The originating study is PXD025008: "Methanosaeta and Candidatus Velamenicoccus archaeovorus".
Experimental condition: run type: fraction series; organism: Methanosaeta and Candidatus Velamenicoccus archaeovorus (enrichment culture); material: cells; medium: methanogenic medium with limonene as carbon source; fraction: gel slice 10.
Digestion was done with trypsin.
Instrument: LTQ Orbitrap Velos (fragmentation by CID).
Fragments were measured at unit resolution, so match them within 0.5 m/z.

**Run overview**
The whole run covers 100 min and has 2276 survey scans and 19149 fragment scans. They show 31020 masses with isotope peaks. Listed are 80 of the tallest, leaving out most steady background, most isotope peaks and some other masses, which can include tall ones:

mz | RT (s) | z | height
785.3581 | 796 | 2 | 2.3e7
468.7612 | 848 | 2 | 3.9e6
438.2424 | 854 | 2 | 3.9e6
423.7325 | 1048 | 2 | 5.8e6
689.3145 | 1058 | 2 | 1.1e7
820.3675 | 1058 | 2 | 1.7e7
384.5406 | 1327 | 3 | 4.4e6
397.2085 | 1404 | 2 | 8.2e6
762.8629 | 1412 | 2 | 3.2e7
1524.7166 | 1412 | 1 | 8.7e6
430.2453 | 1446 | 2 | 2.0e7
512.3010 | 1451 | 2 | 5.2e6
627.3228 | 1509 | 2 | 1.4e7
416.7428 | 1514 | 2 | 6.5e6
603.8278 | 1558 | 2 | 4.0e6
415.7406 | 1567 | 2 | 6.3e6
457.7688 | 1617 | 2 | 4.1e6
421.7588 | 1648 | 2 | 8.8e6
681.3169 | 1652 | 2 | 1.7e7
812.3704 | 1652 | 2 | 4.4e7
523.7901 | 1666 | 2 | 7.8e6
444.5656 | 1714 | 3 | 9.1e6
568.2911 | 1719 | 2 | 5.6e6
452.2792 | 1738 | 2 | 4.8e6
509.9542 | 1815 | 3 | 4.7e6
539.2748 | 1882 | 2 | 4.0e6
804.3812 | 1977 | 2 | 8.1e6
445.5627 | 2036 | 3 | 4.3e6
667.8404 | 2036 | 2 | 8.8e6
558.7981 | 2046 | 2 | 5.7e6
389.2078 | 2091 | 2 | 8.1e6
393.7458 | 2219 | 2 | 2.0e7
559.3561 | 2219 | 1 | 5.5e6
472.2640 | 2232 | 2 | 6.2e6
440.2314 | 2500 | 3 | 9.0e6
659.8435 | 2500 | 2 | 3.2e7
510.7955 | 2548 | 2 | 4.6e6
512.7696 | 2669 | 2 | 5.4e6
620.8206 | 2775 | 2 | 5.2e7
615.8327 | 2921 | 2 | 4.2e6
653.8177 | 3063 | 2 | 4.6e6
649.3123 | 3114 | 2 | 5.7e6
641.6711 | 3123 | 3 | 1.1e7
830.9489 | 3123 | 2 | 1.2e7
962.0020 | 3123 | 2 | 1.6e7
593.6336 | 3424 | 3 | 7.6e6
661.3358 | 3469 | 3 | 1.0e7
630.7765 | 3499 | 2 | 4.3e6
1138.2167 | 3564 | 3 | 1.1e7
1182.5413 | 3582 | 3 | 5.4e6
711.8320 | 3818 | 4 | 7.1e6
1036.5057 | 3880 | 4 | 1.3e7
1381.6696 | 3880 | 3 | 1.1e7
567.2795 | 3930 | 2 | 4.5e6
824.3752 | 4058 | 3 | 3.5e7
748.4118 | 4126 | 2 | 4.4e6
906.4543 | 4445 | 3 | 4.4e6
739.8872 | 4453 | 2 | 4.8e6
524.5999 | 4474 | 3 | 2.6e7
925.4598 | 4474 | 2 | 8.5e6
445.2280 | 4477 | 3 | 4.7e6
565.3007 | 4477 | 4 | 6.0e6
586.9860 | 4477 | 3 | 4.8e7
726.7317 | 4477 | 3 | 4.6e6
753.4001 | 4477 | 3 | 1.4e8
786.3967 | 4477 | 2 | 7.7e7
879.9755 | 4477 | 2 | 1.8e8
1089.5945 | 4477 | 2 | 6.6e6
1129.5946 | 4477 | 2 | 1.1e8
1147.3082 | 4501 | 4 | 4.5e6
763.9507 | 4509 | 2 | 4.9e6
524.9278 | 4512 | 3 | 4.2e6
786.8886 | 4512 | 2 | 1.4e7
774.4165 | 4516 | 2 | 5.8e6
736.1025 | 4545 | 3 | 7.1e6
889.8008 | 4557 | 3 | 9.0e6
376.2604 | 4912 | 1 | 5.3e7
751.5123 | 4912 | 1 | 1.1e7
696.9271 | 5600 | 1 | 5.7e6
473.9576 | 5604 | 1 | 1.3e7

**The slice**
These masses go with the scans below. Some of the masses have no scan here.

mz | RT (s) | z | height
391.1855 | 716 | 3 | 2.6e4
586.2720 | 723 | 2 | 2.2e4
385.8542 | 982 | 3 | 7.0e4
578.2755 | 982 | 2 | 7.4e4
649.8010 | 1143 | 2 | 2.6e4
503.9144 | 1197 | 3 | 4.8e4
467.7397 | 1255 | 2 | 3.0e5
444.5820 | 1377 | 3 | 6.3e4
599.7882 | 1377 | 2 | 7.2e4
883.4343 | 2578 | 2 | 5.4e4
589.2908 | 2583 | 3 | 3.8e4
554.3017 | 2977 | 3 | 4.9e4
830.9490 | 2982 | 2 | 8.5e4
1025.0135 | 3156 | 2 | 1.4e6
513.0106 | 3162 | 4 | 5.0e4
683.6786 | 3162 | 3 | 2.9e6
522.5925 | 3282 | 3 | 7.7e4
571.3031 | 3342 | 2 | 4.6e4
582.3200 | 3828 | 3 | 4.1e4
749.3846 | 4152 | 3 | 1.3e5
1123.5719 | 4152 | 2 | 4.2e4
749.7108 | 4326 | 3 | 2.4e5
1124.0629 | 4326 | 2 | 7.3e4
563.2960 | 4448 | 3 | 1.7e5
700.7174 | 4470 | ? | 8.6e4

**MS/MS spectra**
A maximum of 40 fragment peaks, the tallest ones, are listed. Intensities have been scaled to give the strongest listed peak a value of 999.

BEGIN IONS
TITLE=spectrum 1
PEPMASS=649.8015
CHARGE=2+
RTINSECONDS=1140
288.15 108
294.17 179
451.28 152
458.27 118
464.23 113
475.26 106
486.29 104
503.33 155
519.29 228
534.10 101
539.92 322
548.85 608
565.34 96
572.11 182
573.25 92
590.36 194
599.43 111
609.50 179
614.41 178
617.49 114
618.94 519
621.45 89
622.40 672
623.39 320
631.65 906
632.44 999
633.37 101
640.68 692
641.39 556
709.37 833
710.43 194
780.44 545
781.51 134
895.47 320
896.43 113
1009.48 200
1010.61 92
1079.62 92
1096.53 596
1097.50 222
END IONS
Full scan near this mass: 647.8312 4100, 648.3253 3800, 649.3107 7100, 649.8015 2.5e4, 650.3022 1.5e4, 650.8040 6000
Identified fragments: 288.15: y2, 451.28: y3, 565.34: y4, 622.40: y5, 709.37: y6, 780.44: y7, 895.47: y8, 1009.48: y9, 1096.53: y10, 548.85: y10++, 599.43: y11++, 519.29: b5, 590.36: b6, 640.68: prec-H2O++, 623.39: y5 13C, 710.43: y6 13C, 781.51: y7 13C, 896.43: y8 13C, 1010.61: y9 13C, 1097.50: y10 13C
Proposed peptide: TTSNDASGNYIR
P(correct): 99%

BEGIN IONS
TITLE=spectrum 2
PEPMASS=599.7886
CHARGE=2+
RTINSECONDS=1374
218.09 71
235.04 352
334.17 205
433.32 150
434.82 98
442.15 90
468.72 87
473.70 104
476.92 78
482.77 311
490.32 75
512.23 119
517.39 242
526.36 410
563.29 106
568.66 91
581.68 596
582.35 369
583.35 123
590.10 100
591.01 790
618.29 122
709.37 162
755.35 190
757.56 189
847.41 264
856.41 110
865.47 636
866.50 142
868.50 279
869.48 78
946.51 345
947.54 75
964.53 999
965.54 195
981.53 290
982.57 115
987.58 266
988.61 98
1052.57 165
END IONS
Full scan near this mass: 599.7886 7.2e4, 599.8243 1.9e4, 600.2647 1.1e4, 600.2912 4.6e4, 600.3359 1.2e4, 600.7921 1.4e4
Identified fragments: 235.04: y2, 334.17: y3, 433.32: y4, 490.32: y5, 618.29: y7, 709.37: b8, 865.47: b10, 964.53: b11, 482.77: b11++, 218.09: y2-NH3, 563.29: b6-H2O, 847.41: b10-H2O, 946.51: b11-H2O, 526.36: b12++ or y12-H2O++, 591.01: prec-H2O++, 866.50: b10 13C, 965.54: b11 13C
Proposed peptide: EGGHTVGAGVVSE
P(correct): 99%

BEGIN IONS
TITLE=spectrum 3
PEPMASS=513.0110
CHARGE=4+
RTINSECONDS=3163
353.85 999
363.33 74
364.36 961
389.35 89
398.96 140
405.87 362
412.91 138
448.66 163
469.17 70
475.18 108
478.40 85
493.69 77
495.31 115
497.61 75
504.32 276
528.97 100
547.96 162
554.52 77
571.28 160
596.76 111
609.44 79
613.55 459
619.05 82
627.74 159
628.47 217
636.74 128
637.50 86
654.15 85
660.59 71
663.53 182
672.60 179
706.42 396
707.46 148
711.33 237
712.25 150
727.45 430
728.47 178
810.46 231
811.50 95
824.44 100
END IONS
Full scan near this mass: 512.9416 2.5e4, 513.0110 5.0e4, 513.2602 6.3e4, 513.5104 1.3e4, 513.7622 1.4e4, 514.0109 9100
Identified fragments: 609.44: y5, 706.42: y6, 353.85: y6++, 389.35: y7++, 497.61: y9++, 547.96: y10++, 613.55: y11++, 711.33: y13++, 571.28: b5, 363.33: b7++, 824.44: b8, 478.40: b9++, 528.97: b10++, 636.74: b12++, 672.60: b13++, 469.17: b9-H2O++, 707.46: y6 13C
Proposed peptide: VQTLEGPVMTSEAPVSFEK
P(correct): 90%

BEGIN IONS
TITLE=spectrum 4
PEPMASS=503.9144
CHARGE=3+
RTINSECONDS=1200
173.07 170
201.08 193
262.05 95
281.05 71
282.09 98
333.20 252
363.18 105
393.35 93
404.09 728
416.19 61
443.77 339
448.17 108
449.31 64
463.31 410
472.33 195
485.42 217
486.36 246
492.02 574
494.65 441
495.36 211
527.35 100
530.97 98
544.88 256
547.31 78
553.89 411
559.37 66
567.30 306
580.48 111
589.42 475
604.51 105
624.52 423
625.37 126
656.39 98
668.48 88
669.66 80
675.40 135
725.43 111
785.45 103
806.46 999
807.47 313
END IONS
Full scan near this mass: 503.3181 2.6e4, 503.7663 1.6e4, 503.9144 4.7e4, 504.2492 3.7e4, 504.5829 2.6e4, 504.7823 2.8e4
Identified fragments: 262.05: y2, 333.20: y3, 404.09: y4, 567.30: y5, 725.43: y7, 363.18: y7++, 492.02: y9++, 527.35: b4, 656.39: b5, 785.45: b6, 393.35: b6++, 443.77: b7++, 472.33: b8++, 553.89: b9++, 589.42: b10++, 547.31: y10-H2O++, 463.31: b8-H2O++, 544.88: b9-H2O++, 580.48: b10-H2O++, 624.52: y6 or b11++, 668.48: b12++ or y12-H2O++
Proposed peptide: REIQEETGYAASR
P(correct): 99%

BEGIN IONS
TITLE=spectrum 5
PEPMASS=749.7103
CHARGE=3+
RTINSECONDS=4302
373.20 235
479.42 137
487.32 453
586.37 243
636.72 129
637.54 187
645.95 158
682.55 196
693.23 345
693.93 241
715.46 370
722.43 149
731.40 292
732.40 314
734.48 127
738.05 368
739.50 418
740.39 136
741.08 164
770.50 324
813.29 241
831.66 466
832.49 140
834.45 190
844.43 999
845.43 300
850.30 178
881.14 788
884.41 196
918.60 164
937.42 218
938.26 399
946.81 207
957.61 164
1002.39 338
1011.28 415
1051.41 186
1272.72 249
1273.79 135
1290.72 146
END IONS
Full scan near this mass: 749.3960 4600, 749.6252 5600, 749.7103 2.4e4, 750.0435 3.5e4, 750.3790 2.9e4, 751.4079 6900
Identified fragments: 373.20: y3, 487.32: y4, 586.37: y5, 715.46: y6, 844.43: y7, 957.61: y8, 479.42: y8++, 682.55: y12++, 739.50: y13++, 946.81: y17++, 1011.28: y18++, 770.50: b7, 884.41: b8, 1290.72: b12, 645.95: b12++, 831.66: b15++, 881.14: b16++, 938.26: b17++, 1051.41: b19++, 845.43: y7 13C
Proposed peptide: IIEGPFLNFN[Deamidated]GSIEEVNPEK
P(correct): 95%

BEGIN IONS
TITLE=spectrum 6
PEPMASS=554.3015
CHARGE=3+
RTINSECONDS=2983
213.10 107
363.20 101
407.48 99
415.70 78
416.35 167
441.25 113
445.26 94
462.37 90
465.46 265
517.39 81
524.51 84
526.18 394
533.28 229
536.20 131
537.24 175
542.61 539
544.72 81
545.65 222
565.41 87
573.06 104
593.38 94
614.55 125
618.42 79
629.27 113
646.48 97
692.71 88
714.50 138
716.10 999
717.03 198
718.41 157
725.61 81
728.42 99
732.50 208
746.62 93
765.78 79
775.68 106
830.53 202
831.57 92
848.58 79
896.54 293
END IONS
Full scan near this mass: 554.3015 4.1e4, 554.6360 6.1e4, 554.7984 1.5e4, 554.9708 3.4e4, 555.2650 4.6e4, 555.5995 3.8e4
Identified fragments: 517.39: y5, 618.42: y6, 732.50: y7, 213.10: b2, 830.53: b8, 415.70: b8++, 465.46: b9++, 714.50: y7-H2O, 716.10: y14-H2O++, 614.55: b12-H2O++, 416.35: y4 or y8++, 573.06: b11++ or y11-H2O++
Proposed peptide: IVGNDLFAVNTTPTAK
P(correct): 90%

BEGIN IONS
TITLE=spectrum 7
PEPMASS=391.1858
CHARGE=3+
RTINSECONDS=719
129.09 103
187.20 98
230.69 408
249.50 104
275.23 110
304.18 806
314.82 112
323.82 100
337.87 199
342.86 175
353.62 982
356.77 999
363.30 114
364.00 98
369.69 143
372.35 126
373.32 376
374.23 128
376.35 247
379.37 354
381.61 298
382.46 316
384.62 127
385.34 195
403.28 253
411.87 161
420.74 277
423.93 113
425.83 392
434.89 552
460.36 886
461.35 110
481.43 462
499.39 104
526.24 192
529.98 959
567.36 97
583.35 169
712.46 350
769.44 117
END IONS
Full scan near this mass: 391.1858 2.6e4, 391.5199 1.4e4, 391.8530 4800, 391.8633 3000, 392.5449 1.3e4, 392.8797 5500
Identified fragments: 304.18: y2, 403.28: y3, 460.36: y4, 230.69: y4++, 323.82: y6++, 363.30: b3, 526.24: b4, 583.35: b5, 712.46: b6, 356.77: b6++, 769.44: b7, 434.89: b8++, 499.39: b9++, 314.82: y6-H2O++, 376.35: b7-H2O++, 425.83: b8-H2O++, 461.35: y4 13C
Proposed peptide: KM[Oxidation]SYGEGVER
P(correct): 99%

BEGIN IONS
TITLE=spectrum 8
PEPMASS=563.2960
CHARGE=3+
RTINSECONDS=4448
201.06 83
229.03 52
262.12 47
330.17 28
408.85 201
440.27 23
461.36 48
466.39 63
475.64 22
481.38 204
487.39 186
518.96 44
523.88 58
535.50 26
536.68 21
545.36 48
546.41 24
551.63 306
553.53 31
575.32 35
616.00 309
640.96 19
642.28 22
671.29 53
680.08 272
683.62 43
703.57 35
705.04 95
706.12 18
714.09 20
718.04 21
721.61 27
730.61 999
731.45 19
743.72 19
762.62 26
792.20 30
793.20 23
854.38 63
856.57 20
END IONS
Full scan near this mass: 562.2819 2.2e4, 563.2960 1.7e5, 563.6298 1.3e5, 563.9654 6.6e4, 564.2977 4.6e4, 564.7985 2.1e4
Identified fragments: 262.12: y2, 575.32: y5, 408.85: y7++, 466.39: y8++, 523.88: y9++, 616.00: y11++, 680.08: y12++, 730.61: y13++, 487.39: y13+++, 229.03: b2, 330.17: b3, 642.28: b6, 714.09: b13++, 481.38: y13-H2O+++, 440.27: b4-H2O, 854.38: b8-H2O, 705.04: b13-H2O++, 201.06: a2
Proposed peptide: DLTQLADDIKAIEDK
P(correct): 99%

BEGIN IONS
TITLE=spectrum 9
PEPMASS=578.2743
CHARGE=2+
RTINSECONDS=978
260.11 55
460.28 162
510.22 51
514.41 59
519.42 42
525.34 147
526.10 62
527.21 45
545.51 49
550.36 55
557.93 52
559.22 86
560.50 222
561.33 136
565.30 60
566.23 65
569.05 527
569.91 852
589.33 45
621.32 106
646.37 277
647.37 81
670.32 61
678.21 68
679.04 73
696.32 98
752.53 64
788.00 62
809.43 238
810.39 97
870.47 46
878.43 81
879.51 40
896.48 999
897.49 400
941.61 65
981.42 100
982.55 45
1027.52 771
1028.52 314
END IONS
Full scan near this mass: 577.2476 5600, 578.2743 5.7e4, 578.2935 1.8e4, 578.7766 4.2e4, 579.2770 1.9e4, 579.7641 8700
Against scan 7, the neutral mass is about 16.00 Da lighter. The peaks in common include scan 7's y4. Shifted by that mass: that scan's b4 to 510.22, b6 to 696.32.
Identified fragments: 460.28: y4, 589.33: y5, 646.37: y6, 809.43: y7, 896.48: y8, 1027.52: y9, 514.41: y9++, 260.11: b2, 510.22: b4, 696.32: b6, 981.42: b9, 878.43: y8-H2O, 550.36: b5-NH3, 569.05: prec-H2O++, 647.37: y6 13C, 810.39: y7 13C, 897.49: y8 13C, 982.55: b9 13C, 1028.52: y9 13C
Proposed peptide: KMSYGEGVER
P(correct): 99%

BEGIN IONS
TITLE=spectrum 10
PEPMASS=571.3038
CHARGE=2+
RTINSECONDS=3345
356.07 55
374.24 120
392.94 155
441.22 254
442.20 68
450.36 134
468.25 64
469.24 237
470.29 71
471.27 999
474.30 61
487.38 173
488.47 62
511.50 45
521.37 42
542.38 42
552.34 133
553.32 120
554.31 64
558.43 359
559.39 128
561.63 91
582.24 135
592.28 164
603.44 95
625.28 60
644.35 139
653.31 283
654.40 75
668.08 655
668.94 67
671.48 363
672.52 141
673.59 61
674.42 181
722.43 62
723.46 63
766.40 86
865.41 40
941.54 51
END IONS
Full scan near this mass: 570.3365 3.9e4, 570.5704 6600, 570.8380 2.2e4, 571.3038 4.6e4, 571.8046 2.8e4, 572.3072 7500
Identified fragments: 474.30: y3, 603.44: y4, 674.42: y5, 941.54: y8, 471.27: y8++, 468.25: b5, 668.08: b7, 450.36: b5-H2O, 521.37: b6-H2O, 668.94: b7 13C
Proposed peptide: EAPGLAEWIR
P(correct): 90%

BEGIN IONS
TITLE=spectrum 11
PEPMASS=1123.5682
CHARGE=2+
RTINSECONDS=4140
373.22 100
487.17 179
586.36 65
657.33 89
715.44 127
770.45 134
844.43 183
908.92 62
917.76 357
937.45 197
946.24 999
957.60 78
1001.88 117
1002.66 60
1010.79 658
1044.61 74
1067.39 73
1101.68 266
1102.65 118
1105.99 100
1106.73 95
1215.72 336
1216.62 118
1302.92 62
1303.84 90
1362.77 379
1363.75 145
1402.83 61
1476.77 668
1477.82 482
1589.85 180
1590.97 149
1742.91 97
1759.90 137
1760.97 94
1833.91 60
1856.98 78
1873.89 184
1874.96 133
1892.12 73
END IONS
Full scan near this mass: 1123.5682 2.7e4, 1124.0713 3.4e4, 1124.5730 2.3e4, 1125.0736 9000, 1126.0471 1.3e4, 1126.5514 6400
Against scan 5, the neutral mass is about 0.99 Da lighter. Recurring here: scan 5's b7, y3, y4, y5, y6, y7, y8 and y18++.
Identified fragments: 373.22: y3, 487.17: y4, 586.36: y5, 715.44: y6, 844.43: y7, 957.60: y8, 1044.61: y9, 1101.68: y10, 1215.72: y11, 1362.77: y12, 1476.77: y13, 1589.85: y14, 1833.91: y16, 917.76: y16++, 946.24: y17++, 1010.79: y18++, 1067.39: y19++, 657.33: b6, 770.45: b7, 1402.83: b13, 1759.90: b16, 1873.89: b17, 1742.91: b16-NH3, 1856.98: b17-NH3, 1102.65: y10 13C, 1216.62: y11 13C, 1363.75: y12 13C, 1477.82: y13 13C, 1590.97: y14 13C, 1760.97: b16 13C, 1874.96: b17 13C
Proposed peptide: IIEGPFLNFNGSIEEVNPEK
P(correct): 99%

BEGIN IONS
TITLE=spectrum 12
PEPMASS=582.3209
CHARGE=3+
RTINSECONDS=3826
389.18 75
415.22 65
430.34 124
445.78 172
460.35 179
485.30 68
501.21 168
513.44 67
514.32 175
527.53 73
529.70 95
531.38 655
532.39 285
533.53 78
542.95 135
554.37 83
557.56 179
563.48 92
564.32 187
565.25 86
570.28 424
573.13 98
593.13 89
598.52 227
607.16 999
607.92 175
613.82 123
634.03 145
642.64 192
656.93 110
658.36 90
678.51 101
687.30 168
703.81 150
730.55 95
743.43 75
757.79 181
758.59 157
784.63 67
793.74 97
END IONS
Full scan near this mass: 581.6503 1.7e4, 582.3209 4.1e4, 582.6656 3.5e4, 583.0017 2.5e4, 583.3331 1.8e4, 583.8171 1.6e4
Identified fragments: 430.34: y4, 501.21: y5, 542.95: y12++, 607.16: y13++, 656.93: y14++, 730.55: y15++, 658.36: b14++, 743.43: b16++, 514.32: b5-H2O, 687.30: y7 or b15++
Proposed peptide: EGVFVEPASAASVAGILK
P(correct): 99%

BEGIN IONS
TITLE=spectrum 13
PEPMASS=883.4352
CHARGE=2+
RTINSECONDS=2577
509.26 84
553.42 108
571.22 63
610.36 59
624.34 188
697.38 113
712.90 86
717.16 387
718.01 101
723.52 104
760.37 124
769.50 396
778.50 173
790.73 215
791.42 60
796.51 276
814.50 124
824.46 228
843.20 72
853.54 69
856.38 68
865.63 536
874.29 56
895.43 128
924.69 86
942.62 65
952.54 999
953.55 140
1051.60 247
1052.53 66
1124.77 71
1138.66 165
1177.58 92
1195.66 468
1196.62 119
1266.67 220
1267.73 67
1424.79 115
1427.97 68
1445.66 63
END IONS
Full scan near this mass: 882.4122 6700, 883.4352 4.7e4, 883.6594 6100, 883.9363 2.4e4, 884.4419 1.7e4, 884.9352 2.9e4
Identified fragments: 509.26: y5, 624.34: y6, 723.52: y7, 824.46: y8, 895.43: y9, 952.54: y10, 1051.60: y11, 1138.66: y12, 1195.66: y13, 1266.67: y14, 1424.79: y16, 712.90: y16++, 769.50: y17++, 814.50: b9, 942.62: b11, 1445.66: b16, 1177.58: y13-H2O, 553.42: b6-H2O, 610.36: b7-H2O, 697.38: b8-H2O, 796.51: b9-H2O, 853.54: b10-H2O, 1124.77: b13-H2O, 953.55: y10 13C, 1052.53: y11 13C, 1196.62: y13 13C, 1267.73: y14 13C
Proposed peptide: EVIGTAGSVGATVDGMSSK
P(correct): 99%

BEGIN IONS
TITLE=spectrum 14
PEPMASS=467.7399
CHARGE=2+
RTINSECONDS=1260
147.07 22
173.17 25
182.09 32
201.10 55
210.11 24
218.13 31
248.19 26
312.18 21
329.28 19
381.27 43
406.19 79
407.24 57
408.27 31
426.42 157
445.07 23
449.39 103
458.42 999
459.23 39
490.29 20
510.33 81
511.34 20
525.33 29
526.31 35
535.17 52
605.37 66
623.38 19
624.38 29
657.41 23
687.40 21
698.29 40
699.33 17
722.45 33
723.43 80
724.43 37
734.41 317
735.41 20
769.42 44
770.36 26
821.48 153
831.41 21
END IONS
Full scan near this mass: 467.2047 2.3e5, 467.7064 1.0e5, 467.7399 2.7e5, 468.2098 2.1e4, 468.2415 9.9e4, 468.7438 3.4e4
Identified fragments: 147.07: y1, 248.19: y2, 490.29: y4, 605.37: y5, 734.41: y6, 821.48: y7, 201.10: b2, 687.40: b6, 312.18: b3-H2O, 173.17: a2, 458.42: prec-H2O++, 735.41: y6 13C
Proposed peptide: LSEDLETK
P(correct): 99%

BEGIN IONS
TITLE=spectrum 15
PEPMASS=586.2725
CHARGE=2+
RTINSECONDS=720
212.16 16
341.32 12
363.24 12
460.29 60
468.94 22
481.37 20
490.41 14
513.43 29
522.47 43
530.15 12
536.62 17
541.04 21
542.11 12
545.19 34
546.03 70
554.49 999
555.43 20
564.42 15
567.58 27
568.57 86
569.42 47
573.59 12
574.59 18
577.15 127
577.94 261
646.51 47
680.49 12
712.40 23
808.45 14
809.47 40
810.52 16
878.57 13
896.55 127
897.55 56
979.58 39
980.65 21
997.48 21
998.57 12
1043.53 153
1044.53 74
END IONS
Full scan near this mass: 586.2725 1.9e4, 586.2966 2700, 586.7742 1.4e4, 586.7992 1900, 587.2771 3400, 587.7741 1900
Same neutral mass as scan 7, at another charge and at about the same time. The peaks in common include scan 7's b3, b6 and y4.
Identified fragments: 460.29: y4, 646.51: y6, 809.47: y7, 896.55: y8, 1043.53: y9, 522.47: y9++, 363.24: b3, 712.40: b6, 997.48: b9, 513.43: y9-H2O++, 979.58: b9-H2O, 577.15: prec-H2O++, 810.52: y7 13C, 897.55: y8 13C, 980.65: b9-H2O 13C, 998.57: b9 13C, 1044.53: y9 13C
Proposed peptide: KM[Oxidation]SYGEGVER
P(correct): 99%

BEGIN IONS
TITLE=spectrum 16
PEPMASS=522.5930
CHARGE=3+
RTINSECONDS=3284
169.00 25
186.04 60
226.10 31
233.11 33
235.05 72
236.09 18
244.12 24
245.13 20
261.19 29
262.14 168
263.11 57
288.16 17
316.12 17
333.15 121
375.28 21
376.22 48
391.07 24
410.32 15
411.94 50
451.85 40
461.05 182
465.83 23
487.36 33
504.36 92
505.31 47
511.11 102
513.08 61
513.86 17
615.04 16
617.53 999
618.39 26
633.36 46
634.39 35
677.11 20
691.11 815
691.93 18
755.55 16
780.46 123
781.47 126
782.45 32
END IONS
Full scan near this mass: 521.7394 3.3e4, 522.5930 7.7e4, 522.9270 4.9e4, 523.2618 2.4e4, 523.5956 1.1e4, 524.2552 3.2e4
Identified fragments: 261.19: y5++, 451.85: y8++, 487.36: y9++, 617.53: y11++, 691.11: y12++, 461.05: y12+++, 186.04: b2, 333.15: b3, 504.36: y5-NH3, 169.00: b2-NH3
Proposed peptide: GQFPYAFPHFGAAR
P(correct): 90%

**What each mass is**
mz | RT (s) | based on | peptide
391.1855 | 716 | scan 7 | KM[Oxidation]SYGEGVER
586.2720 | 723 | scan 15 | KM[Oxidation]SYGEGVER
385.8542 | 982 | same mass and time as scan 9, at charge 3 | KMSYGEGVER
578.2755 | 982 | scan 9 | KMSYGEGVER
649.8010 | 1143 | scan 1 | TTSNDASGNYIR
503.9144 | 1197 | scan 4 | REIQEETGYAASR
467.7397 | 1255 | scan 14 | LSEDLETK
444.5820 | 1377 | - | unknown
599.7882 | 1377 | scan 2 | EGGHTVGAGVVSE
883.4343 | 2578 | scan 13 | EVIGTAGSVGATVDGMSSK
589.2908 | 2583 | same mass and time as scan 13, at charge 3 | EVIGTAGSVGATVDGMSSK
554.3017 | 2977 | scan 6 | IVGNDLFAVNTTPTAK
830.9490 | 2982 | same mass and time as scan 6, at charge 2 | IVGNDLFAVNTTPTAK
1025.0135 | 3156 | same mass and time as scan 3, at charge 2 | VQTLEGPVMTSEAPVSFEK
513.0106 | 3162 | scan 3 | VQTLEGPVMTSEAPVSFEK
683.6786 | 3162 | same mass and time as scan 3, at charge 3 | VQTLEGPVMTSEAPVSFEK
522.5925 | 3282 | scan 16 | GQFPYAFPHFGAAR
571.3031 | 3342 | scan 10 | EAPGLAEWIR
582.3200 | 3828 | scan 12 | EGVFVEPASAASVAGILK
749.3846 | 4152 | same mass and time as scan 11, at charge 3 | IIEGPFLNFNGSIEEVNPEK
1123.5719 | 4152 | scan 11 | IIEGPFLNFNGSIEEVNPEK
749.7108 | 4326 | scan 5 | IIEGPFLNFN[Deamidated]GSIEEVNPEK
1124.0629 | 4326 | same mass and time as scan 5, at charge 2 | IIEGPFLNFN[Deamidated]GSIEEVNPEK
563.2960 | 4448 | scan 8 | DLTQLADDIKAIEDK
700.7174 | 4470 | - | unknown